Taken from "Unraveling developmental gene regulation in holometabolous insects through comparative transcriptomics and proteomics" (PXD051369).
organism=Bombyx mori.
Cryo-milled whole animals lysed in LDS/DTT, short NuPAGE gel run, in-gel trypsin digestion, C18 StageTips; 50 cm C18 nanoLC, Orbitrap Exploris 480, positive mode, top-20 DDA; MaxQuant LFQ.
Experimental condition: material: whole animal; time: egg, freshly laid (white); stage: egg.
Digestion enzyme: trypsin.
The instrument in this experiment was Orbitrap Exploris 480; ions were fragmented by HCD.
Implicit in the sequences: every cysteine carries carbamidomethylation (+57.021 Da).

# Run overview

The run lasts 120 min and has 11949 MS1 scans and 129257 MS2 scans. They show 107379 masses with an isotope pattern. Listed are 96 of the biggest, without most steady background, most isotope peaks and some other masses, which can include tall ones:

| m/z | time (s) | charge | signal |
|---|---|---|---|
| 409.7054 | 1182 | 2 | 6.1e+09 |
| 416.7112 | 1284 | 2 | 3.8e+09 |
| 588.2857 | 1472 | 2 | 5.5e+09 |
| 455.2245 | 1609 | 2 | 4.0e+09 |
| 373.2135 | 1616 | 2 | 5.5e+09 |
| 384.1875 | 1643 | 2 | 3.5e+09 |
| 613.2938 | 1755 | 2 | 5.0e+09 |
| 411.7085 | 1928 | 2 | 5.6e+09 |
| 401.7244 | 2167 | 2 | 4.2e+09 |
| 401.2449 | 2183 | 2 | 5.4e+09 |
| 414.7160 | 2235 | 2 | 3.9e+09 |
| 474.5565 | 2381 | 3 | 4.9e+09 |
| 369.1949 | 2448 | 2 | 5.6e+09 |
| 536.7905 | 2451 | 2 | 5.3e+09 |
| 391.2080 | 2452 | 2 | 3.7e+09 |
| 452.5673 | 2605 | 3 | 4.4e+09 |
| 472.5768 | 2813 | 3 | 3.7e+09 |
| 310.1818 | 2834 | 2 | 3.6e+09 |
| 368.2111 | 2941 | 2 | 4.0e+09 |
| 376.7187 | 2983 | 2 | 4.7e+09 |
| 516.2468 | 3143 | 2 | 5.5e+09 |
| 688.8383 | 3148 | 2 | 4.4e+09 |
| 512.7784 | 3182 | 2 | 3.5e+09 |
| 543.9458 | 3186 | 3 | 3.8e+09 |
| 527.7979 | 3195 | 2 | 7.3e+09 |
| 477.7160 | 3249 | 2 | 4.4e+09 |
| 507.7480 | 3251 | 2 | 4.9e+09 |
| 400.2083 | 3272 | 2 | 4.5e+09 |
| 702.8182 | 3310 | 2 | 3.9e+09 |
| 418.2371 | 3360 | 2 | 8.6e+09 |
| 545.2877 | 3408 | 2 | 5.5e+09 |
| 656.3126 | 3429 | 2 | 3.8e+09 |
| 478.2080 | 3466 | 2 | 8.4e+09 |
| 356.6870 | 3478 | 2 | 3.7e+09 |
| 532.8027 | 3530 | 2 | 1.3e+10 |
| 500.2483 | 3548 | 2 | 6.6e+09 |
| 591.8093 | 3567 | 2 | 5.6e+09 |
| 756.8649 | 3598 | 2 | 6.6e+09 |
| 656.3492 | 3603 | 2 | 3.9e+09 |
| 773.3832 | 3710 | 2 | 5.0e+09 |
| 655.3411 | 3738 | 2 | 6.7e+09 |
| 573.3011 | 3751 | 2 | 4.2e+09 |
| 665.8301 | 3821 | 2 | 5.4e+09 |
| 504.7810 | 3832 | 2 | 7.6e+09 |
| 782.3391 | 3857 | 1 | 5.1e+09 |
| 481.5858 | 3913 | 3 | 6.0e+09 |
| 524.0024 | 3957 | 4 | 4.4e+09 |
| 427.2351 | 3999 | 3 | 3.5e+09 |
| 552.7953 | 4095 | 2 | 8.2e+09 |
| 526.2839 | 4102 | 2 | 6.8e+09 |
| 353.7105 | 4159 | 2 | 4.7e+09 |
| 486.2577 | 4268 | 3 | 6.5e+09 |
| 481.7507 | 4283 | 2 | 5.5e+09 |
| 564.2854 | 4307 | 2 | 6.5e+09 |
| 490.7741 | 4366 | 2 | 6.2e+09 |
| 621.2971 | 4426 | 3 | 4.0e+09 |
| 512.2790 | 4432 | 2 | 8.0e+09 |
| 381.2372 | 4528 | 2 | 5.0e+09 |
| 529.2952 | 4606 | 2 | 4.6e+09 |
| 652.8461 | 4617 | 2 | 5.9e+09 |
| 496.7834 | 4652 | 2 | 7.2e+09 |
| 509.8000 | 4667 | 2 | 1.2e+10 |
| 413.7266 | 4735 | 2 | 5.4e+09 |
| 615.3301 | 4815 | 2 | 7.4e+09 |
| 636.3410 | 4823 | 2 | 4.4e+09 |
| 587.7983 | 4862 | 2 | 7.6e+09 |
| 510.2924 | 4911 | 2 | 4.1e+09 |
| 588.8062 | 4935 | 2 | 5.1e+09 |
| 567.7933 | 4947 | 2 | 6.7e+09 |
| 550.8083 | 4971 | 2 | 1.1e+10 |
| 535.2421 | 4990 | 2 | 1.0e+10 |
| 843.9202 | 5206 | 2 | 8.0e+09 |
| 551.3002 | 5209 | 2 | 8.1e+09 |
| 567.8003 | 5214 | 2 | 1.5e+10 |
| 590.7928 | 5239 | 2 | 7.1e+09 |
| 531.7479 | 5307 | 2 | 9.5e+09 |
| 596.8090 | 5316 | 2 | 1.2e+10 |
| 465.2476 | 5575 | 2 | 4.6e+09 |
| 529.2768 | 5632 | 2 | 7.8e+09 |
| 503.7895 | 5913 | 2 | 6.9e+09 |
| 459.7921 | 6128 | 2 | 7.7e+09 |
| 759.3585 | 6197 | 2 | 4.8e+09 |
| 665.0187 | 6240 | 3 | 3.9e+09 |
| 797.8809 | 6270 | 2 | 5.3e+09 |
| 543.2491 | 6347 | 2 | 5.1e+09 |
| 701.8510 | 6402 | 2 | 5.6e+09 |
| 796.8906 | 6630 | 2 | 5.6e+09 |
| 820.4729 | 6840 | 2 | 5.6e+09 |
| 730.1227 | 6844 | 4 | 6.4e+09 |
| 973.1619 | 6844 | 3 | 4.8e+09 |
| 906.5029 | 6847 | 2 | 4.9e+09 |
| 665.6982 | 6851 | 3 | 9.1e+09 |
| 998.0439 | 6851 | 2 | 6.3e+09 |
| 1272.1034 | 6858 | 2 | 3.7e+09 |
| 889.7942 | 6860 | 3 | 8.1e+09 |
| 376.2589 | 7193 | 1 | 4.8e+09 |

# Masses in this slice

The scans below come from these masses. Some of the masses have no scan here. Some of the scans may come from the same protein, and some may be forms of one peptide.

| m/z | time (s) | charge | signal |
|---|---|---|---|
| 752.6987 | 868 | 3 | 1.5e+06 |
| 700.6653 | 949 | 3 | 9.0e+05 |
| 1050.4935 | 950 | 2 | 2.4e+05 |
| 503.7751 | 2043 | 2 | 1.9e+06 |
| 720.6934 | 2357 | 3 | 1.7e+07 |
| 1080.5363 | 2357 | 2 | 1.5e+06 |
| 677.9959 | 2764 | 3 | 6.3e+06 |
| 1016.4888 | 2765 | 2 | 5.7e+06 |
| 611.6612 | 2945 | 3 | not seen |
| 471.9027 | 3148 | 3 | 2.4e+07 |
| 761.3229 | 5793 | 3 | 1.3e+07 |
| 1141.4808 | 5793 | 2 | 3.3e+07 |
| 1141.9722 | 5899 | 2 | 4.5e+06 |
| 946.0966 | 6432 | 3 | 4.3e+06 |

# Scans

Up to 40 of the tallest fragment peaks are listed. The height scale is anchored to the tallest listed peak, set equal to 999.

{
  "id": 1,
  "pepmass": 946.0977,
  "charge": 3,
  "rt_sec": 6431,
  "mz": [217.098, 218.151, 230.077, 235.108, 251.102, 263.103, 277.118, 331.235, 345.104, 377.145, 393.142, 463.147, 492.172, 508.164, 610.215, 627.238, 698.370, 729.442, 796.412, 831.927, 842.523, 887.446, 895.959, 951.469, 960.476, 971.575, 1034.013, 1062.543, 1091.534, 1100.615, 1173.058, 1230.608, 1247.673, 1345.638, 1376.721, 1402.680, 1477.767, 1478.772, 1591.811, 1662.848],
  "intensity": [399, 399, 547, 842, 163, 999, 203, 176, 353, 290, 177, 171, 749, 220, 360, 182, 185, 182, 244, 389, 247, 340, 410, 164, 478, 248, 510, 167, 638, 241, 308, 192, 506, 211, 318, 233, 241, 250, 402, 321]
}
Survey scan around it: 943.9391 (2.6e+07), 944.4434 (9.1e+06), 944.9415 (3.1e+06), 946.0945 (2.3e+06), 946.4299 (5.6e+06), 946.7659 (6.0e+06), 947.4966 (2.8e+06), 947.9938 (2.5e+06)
Top candidate: FDNDYDFEQANTEFEELRNQLAK (firm)
Protein: Uncharacterized protein (A0A8R2GC85)
Fragment assignments: 218.151 [y_2+], 230.077 [int DN], 235.108 [a_2+], 263.103 [b_2+], 277.118 [int FE], 331.235 [y_3+], 345.104 [int DND], 377.145 [b_3+], 393.142 [int NDY], 492.172 [b_4+], 729.442 [y_6+], 796.412 [y_13++], 831.927 [y_14++], 842.523 [y_7+], 887.446 [y_15-NH3++], 895.959 [y_15++], 951.469 [y_16-H2O++], 960.476 [y_16++], 971.575 [y_8+], 1034.013 [y_17++], 1091.534 [y_18++], 1100.615 [y_9+], 1173.058 [y_19++], 1247.673 [y_10+], 1376.721 [y_11+], 1477.767 [y_12+], 1478.772 [y_12+ isotope], 1591.811 [y_13+], 1662.848 [y_14+]

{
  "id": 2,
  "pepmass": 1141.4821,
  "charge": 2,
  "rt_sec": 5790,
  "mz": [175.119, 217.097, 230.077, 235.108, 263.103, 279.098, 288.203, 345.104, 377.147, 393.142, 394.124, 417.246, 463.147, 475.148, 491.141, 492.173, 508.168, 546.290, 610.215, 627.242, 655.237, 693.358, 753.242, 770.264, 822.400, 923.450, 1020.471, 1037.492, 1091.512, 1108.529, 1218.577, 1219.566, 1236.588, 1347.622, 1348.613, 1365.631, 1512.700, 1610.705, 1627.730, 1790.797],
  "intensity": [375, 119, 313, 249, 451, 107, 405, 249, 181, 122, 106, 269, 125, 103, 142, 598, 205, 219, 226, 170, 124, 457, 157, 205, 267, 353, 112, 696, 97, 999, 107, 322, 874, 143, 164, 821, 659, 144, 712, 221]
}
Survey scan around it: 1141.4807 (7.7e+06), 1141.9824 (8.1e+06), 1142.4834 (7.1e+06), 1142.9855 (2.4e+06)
Relative to scan 1, the neutral mass is about 554.32 Da lighter. Shared peaks include scan 1's b_2+, b_3+ and b_4+. Moved by the same mass: that scan's y_6+ to 175.119 (y_1+ here), y_7+ to 288.203 (y_2+ here), y_8+ to 417.246 (y_3+ here), y_9+ to 546.290 (y_4+ here), y_10+ to 693.358 (y_5+ here).
Top candidate: FDNDYDFEQANTEFEELR (firm)
Protein: Uncharacterized protein (A0A8R2GC85)
Fragment assignments: 175.119 [y_1+], 230.077 [int DN], 235.108 [a_2+], 263.103 [b_2+], 279.098 [int DY], 288.203 [y_2+], 345.104 [int DND], 377.147 [b_3+], 393.142 [int NDY], 394.124 [int DYD], 417.246 [y_3+], 475.148 [b_4-NH3+], 492.173 [b_4+], 508.168 [int DNDY], 546.290 [y_4+], 627.242 [a_5+], 655.237 [b_5+], 693.358 [y_5+], 753.242 [b_6-NH3+], 770.264 [b_6+], 822.400 [y_6+], 923.450 [y_7+], 1020.471 [y_8-NH3+], 1037.492 [y_8+], 1091.512 [y_9-NH3+], 1108.529 [y_9+], 1218.577 [y_10-H2O+], 1219.566 [y_10-NH3+], 1236.588 [y_10+], 1347.622 [y_11-H2O+], 1348.613 [y_11-NH3+], 1365.631 [y_11+], 1512.700 [y_12+], 1610.705 [y_13-NH3+], 1627.730 [y_13+], 1790.797 [y_14+]

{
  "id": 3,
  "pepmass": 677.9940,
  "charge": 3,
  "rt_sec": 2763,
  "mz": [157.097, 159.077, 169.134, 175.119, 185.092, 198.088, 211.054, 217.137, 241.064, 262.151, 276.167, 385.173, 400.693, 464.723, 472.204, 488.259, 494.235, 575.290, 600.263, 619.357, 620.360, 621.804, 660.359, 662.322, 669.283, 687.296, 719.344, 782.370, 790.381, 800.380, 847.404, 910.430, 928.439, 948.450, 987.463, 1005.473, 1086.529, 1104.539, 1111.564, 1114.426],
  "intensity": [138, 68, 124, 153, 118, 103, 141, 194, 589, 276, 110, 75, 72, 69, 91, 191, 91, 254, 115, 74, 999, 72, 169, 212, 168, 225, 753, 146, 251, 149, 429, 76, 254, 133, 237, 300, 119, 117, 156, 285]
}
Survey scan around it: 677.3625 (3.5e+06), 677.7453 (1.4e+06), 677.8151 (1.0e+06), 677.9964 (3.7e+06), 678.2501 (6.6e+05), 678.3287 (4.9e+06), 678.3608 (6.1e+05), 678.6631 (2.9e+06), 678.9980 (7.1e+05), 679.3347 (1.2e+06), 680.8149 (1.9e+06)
Top candidate: SPTADQSIQVGTGAGSSGQQR (firm)
Protein: Uncharacterized protein (A0A8R2GC85)
Fragment assignments: 157.097 [a_2+], 159.077 [int GT], 175.119 [y_1+], 185.092 [b_2+], 385.173 [int PTAD], 472.204 [b_5+], 488.259 [y_4+], 494.235 [y_11-H2O++], 575.290 [y_5+], 600.263 [b_6+], 662.322 [y_6+], 669.283 [b_7-H2O+], 687.296 [b_7+], 719.344 [y_7+], 782.370 [b_8-H2O+], 790.381 [y_8+], 800.380 [b_8+], 847.404 [y_9+], 910.430 [b_9-H2O+], 928.439 [b_9+], 948.450 [y_10+], 987.463 [y_11-H2O+], 1005.473 [y_11+], 1086.529 [y_12-H2O+], 1104.539 [y_12+]

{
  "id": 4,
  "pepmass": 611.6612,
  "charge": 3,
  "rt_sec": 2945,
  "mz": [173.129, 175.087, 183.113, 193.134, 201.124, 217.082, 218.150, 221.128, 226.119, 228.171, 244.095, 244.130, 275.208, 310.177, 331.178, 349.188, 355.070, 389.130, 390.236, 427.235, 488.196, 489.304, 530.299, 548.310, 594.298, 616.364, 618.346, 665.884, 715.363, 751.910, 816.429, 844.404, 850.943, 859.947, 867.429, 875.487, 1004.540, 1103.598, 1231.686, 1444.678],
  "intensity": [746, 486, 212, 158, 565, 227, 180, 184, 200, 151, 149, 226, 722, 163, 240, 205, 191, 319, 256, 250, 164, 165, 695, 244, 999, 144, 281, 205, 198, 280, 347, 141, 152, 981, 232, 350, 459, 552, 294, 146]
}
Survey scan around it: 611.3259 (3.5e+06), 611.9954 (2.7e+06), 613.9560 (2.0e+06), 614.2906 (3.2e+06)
Top candidate: ISEGDVKVEGTVEVDKK with an M+1 precursor (firm)
Protein: Uncharacterized protein (A0A8R2GC85)
Fragment assignments: 173.129 [a_2+], 183.113 [b_2-H2O+], 201.124 [b_2+], 217.082 [int SE], 228.171 [int VK], 244.130 [int DK], 275.208 [y_2+], 389.130 [int SEGD], 390.236 [y_3+], 489.304 [y_4+], 618.346 [y_5+], 665.884 [y_12++], 751.910 [y_14++], 816.429 [y_15++], 850.943 [y_16-H2O++], 859.947 [y_16++], 875.487 [y_8+], 1103.598 [y_10+], 1231.686 [y_11+]

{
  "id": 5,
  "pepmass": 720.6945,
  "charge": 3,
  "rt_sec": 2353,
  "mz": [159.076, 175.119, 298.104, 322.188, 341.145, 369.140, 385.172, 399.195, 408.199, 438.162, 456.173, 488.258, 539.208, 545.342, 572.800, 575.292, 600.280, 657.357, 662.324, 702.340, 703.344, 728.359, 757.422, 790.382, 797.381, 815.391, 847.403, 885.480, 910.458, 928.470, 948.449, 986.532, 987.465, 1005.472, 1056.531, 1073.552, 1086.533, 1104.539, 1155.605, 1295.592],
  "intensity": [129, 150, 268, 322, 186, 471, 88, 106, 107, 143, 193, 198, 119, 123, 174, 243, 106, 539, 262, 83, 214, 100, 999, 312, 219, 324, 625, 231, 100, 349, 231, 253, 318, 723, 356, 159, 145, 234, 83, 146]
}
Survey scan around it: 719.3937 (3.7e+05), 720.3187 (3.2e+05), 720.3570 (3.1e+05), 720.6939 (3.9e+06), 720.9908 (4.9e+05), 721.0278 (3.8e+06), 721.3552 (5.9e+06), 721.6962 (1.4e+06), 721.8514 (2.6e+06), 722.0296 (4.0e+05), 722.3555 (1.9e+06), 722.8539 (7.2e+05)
Relative to scan 3, this peptide measures about 128.10 Da heavier. Shared peaks include that scan's y_4+, y_5+, y_6+, y_8+, y_9+, y_10+, y_11+ and y_12+. Moved by the same mass: scan 3's b_6+ to 728.359 (b_7+ here), b_7+ to 815.391 (b_8+ here), b_8+ to 928.470 (b_9+ here), b_9+ to 1056.531 (b_10+ here).
Top candidate: KSPTADQSIQVGTGAGSSGQQR (firm)
Protein: Uncharacterized protein (A0A8R2GC85)
Fragment assignments: 159.076 [int GT], 175.119 [y_1+], 385.172 [int PTAD], 399.195 [b_8-H2O++], 408.199 [b_8++], 488.258 [y_4+], 575.292 [y_5+], 662.324 [y_6+], 728.359 [b_7+], 790.382 [y_8+], 797.381 [b_8-H2O+], 815.391 [b_8+], 847.403 [y_9+], 910.458 [b_9-H2O+], 928.470 [b_9+], 948.449 [y_10+], 987.465 [y_11-H2O+], 1005.472 [y_11+], 1056.531 [b_10+], 1086.533 [y_12-H2O+], 1104.539 [y_12+], 1155.605 [b_11+]

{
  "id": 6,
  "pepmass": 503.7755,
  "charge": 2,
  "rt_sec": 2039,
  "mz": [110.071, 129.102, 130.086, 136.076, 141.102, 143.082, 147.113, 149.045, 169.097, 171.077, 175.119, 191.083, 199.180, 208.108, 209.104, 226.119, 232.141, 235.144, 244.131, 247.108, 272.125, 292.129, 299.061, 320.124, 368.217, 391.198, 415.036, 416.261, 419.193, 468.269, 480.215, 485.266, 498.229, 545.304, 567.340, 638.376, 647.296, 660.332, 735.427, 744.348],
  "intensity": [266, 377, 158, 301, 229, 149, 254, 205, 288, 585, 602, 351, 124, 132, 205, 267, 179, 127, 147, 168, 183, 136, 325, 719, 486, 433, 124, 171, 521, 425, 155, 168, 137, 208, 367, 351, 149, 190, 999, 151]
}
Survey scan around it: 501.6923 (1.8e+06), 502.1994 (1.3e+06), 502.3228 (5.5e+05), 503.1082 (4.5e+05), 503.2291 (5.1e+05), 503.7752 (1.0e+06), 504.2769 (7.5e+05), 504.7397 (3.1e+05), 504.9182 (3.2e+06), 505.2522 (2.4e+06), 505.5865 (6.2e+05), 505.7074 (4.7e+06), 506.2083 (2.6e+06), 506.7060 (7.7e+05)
Top candidate: [Delta:H(2)C(2)]-SGTPAVGVHR (fair)
Protein: Uncharacterized protein (A0A8R2GC85), if the peptide is right
Fragment assignments: 110.071 [H immonium], 143.082 [a_2+], 171.077 [b_2+], 175.119 [y_1+], 244.131 [a_3+], 272.125 [b_3+], 368.217 [y_7++], 468.269 [y_4+], 567.340 [y_5+], 638.376 [y_6+], 735.427 [y_7+]

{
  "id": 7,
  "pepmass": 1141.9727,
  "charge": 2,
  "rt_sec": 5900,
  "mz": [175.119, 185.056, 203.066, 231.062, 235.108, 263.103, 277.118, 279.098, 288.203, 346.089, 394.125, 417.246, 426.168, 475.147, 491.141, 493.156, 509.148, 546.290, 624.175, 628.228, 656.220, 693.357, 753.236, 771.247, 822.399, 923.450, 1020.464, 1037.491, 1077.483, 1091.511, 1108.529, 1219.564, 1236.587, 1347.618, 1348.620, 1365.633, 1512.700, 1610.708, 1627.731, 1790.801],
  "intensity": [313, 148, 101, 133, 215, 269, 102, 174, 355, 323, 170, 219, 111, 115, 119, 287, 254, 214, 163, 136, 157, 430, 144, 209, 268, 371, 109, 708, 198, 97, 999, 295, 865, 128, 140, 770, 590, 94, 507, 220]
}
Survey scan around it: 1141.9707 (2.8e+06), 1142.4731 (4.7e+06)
Against scan 2, this peptide measures about 0.98 Da heavier. Shared peaks include that scan's y_7+, y_8+, y_9+, y_10+, y_11+, y_12+, y_13+ and y_14+. Shifted by that mass: that scan's b_4+ to 493.156, b_5+ to 656.220, b_6+ to 771.247.
Top candidate: FDN[Deamidated]DYDFEQANTEFEELR (good)
Protein: Uncharacterized protein (A0A8R2GC85)
Fragment assignments: 175.119 [y_1+], 203.066 [int DN[Deamidated]-CO], 231.062 [int DN[Deamidated]], 235.108 [a_2+], 263.103 [b_2+], 277.118 [int FE], 279.098 [int DY], 288.203 [y_2+], 346.089 [int DN[Deamidated]D], 394.125 [int N[Deamidated]DY], 417.246 [y_3+], 426.168 [int YDF], 475.147 [b_4-H2O+], 493.156 [b_4+], 509.148 [int DN[Deamidated]DY], 546.290 [y_4+], 628.228 [a_5+], 656.220 [b_5+], 693.357 [y_5+], 753.236 [b_6-H2O+], 771.247 [b_6+], 822.399 [y_6+], 923.450 [y_7+], 1020.464 [y_8-NH3+], 1037.491 [y_8+], 1091.511 [y_9-NH3+], 1108.529 [y_9+], 1219.564 [y_10-NH3+], 1236.587 [y_10+], 1347.618 [y_11-H2O+], 1348.620 [y_11-H2O+ isotope], 1365.633 [y_11+], 1512.700 [y_12+], 1610.708 [y_13-NH3+], 1627.731 [y_13+], 1790.801 [y_14+]

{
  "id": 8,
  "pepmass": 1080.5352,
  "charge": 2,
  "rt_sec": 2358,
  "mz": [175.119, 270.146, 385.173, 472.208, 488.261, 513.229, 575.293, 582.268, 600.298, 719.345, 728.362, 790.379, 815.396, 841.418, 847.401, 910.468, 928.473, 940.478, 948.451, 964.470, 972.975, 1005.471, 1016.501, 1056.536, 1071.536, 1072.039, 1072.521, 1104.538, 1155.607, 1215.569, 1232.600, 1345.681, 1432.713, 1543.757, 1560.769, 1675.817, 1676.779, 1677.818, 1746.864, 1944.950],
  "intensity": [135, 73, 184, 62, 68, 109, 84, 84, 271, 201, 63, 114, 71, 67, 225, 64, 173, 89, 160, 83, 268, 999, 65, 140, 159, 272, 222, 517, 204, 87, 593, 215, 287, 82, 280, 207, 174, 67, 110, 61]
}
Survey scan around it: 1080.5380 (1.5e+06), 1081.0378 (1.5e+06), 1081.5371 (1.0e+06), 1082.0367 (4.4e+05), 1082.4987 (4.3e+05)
Same neutral mass as scan 5, at another charge and at about the same time. Shared peaks include scan 5's y_1+, y_4+, y_5+, y_8+, y_9+, y_10+, y_11+ and y_12+.
Top candidate: KSPTADQSIQVGTGAGSSGQQR (firm)
Protein: Uncharacterized protein (A0A8R2GC85)
Fragment assignments: 175.119 [y_1+], 270.146 [int PTA], 385.173 [int PTAD], 488.261 [y_4+], 513.229 [int PTADQ], 575.293 [y_5+], 600.298 [b_6+], 719.345 [y_7+], 728.362 [b_7+], 790.379 [y_8+], 815.396 [b_8+], 847.401 [y_9+], 910.468 [b_9-H2O+], 928.473 [b_9+], 948.451 [y_10+], 964.470 [y_20-NH3++], 972.975 [y_20++], 1005.471 [y_11+], 1016.501 [y_21++], 1056.536 [b_10+], 1071.536 [parent-H2O++], 1072.039 [parent-NH3++], 1104.538 [y_12+], 1155.607 [b_11+], 1215.569 [y_13-NH3+], 1232.600 [y_13+], 1345.681 [y_14+], 1432.713 [y_15+], 1543.757 [y_16-NH3+], 1560.769 [y_16+], 1675.817 [y_17+], 1746.864 [y_18+], 1944.950 [y_20+]

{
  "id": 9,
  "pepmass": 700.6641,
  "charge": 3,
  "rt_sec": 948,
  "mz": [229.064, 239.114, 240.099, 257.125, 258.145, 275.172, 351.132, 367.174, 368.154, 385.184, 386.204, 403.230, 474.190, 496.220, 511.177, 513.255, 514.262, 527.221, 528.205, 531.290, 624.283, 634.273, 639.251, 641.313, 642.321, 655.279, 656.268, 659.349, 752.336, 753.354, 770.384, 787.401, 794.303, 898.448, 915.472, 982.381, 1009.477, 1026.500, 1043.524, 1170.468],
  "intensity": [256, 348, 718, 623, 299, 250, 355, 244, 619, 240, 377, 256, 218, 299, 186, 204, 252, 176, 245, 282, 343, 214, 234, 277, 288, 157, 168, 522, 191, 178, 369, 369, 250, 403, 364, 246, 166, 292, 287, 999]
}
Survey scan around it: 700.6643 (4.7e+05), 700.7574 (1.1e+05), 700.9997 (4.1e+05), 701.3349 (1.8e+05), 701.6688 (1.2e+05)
Top candidate: GSNNTAQQQQQQQQQQQK (good)
Protein: Uncharacterized protein (A0A8R2GC85)
Fragment assignments: 257.125 [int QQ], 258.145 [y_2-NH3+], 275.172 [y_2+], 385.184 [int QQQ], 386.204 [y_3-NH3+], 403.230 [y_3+], 474.190 [b_5+], 514.262 [y_4-NH3+], 527.221 [b_6-H2O+], 528.205 [b_6-NH3+], 531.290 [y_4+], 642.321 [y_5-NH3+], 655.279 [b_7-H2O+], 656.268 [b_7-NH3+], 659.349 [y_5+], 770.384 [y_6-NH3+], 787.401 [y_6+], 898.448 [y_7-NH3+], 915.472 [y_7+], 1026.500 [y_8-NH3+], 1043.524 [y_8+]

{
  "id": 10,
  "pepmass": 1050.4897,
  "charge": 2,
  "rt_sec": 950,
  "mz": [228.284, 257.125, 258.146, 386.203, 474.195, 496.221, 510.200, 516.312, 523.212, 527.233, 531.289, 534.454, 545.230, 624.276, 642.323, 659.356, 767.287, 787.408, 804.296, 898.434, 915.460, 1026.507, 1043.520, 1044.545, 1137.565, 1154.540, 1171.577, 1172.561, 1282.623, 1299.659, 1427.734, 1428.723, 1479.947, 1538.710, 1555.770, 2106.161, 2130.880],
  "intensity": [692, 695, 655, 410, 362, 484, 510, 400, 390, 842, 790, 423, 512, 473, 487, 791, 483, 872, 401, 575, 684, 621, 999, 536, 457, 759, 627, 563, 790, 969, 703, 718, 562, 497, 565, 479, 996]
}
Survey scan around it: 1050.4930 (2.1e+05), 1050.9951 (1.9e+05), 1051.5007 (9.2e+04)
The same neutral mass as scan 9, at another charge and at about the same time. The peaks in common include that scan's b_5+, y_4+, y_5+, y_6+, y_7+ and y_8+.
Top candidate: GSNNTAQQQQQQQQQQQK (good)
Protein: Uncharacterized protein (A0A8R2GC85)
Fragment assignments: 257.125 [int QQ], 258.146 [y_2-NH3+], 386.203 [y_3-NH3+], 474.195 [b_5+], 531.289 [y_4+], 545.230 [b_6+], 642.323 [y_5-NH3+], 659.356 [y_5+], 787.408 [y_6+], 898.434 [y_7-NH3+], 915.460 [y_7+], 1026.507 [y_8-NH3+], 1043.520 [y_8+], 1154.540 [y_9-NH3+], 1171.577 [y_9+], 1282.623 [y_10-NH3+], 1299.659 [y_10+], 1538.710 [y_12-NH3+], 1555.770 [y_12+]

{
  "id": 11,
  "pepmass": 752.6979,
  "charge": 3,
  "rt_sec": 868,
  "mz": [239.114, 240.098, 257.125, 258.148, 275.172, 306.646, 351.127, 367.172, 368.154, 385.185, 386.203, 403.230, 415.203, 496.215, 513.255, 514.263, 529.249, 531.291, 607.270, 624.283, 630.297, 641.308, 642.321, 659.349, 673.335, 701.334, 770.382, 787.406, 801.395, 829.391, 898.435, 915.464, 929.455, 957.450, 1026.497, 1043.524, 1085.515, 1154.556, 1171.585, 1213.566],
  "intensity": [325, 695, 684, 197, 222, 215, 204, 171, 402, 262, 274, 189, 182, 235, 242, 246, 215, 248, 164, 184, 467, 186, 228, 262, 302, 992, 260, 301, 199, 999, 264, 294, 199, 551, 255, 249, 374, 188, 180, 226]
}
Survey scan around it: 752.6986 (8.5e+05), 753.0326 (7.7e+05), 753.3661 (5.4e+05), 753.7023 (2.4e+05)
Relative to scan 9, the neutral mass is about 156.10 Da heavier. Recurring here: scan 9's y_2+, y_3+, y_4+, y_5+, y_6+, y_7+ and y_8+. Shifted by that mass: scan 9's b_5+ to 630.297 (b_6+ here).
Top candidate: RGSNNTAQQQQQQQQQQQK (firm)
Protein: Uncharacterized protein (A0A8R2GC85)
Fragment assignments: 257.125 [int QQ], 258.148 [y_2-NH3+], 275.172 [y_2+], 306.646 [b_6-H2O++], 385.185 [int QQQ], 386.203 [y_3-NH3+], 403.230 [y_3+], 415.203 [b_4+], 514.263 [y_4-NH3+], 529.249 [b_5+], 531.291 [y_4+], 630.297 [b_6+], 642.321 [y_5-NH3+], 659.349 [y_5+], 673.335 [a_7+], 701.334 [b_7+], 770.382 [y_6-NH3+], 787.406 [y_6+], 801.395 [a_8+], 829.391 [b_8+], 898.435 [y_7-NH3+], 915.464 [y_7+], 929.455 [a_9+], 957.450 [b_9+], 1026.497 [y_8-NH3+], 1043.524 [y_8+], 1085.515 [b_10+], 1154.556 [y_9-NH3+], 1171.585 [y_9+], 1213.566 [b_11+]

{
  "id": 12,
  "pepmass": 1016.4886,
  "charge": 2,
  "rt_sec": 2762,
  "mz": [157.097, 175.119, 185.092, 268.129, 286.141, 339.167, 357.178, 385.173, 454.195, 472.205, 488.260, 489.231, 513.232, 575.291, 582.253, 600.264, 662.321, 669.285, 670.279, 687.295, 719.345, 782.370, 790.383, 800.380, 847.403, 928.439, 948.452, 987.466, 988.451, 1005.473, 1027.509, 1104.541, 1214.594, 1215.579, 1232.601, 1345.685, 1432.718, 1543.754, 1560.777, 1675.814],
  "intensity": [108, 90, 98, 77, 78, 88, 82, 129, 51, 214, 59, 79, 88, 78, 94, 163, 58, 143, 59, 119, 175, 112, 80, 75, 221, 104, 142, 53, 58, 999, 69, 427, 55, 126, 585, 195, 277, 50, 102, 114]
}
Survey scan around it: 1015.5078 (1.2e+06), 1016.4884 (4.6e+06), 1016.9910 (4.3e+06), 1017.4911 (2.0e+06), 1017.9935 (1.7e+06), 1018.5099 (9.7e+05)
Same neutral mass as scan 3, in a different charge state and at about the same time. Shared peaks include scan 3's y_5+, y_6+, y_7+, y_8+, y_9+, y_10+, y_11+ and y_12+.
Top candidate: SPTADQSIQVGTGAGSSGQQR (firm)
Protein: Uncharacterized protein (A0A8R2GC85)
Fragment assignments: 157.097 [a_2+], 175.119 [y_1+], 185.092 [b_2+], 268.129 [b_3-H2O+], 286.141 [b_3+], 339.167 [b_4-H2O+], 357.178 [b_4+], 385.173 [int PTAD], 454.195 [b_5-H2O+], 472.205 [b_5+], 488.260 [y_4+], 513.232 [int PTADQ], 575.291 [y_5+], 582.253 [b_6-H2O+], 600.264 [b_6+], 662.321 [y_6+], 669.285 [b_7-H2O+], 687.295 [b_7+], 719.345 [y_7+], 782.370 [b_8-H2O+], 790.383 [y_8+], 800.380 [b_8+], 847.403 [y_9+], 928.439 [b_9+], 948.452 [y_10+], 987.466 [y_11-H2O+], 988.451 [y_11-NH3+], 1005.473 [y_11+], 1027.509 [b_10+], 1104.541 [y_12+], 1214.594 [y_13-H2O+], 1215.579 [y_13-NH3+], 1232.601 [y_13+], 1345.685 [y_14+], 1432.718 [y_15+], 1543.754 [y_16-NH3+], 1560.777 [y_16+], 1675.814 [y_17+]

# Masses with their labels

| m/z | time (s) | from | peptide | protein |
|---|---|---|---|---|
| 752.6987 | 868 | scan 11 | RGSNNTAQQQQQQQQQQQK | Uncharacterized protein (A0A8R2GC85) |
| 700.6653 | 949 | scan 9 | GSNNTAQQQQQQQQQQQK | Uncharacterized protein (A0A8R2GC85) |
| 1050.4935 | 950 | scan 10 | GSNNTAQQQQQQQQQQQK | Uncharacterized protein (A0A8R2GC85) |
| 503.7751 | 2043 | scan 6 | [Delta:H(2)C(2)]-SGTPAVGVHR (uncertain) | Uncharacterized protein (A0A8R2GC85), if the peptide is right |
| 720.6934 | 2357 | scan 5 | KSPTADQSIQVGTGAGSSGQQR | Uncharacterized protein (A0A8R2GC85) |
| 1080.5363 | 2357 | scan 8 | KSPTADQSIQVGTGAGSSGQQR | Uncharacterized protein (A0A8R2GC85) |
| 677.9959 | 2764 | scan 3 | SPTADQSIQVGTGAGSSGQQR | Uncharacterized protein (A0A8R2GC85) |
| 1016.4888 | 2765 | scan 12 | SPTADQSIQVGTGAGSSGQQR | Uncharacterized protein (A0A8R2GC85) |
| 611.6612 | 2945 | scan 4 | ISEGDVKVEGTVEVDKK with an M+1 precursor | Uncharacterized protein (A0A8R2GC85) |
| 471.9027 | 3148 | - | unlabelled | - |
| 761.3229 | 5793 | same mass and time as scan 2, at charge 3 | FDNDYDFEQANTEFEELR | Uncharacterized protein (A0A8R2GC85) |
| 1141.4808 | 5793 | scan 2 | FDNDYDFEQANTEFEELR | Uncharacterized protein (A0A8R2GC85) |
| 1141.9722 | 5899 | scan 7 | FDN[Deamidated]DYDFEQANTEFEELR | Uncharacterized protein (A0A8R2GC85) |
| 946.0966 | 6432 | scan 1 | FDNDYDFEQANTEFEELRNQLAK | Uncharacterized protein (A0A8R2GC85) |

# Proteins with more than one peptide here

- Scans 1, 2, 3, 4, 5, 7, 8, 9, 10, 11 and 12: 7 peptides of Uncharacterized protein (A0A8R2GC85). These scans cover residues 170-191, 195-213, 302-324 and 327-343 of its 479 residues. Scan 6 may belong here too.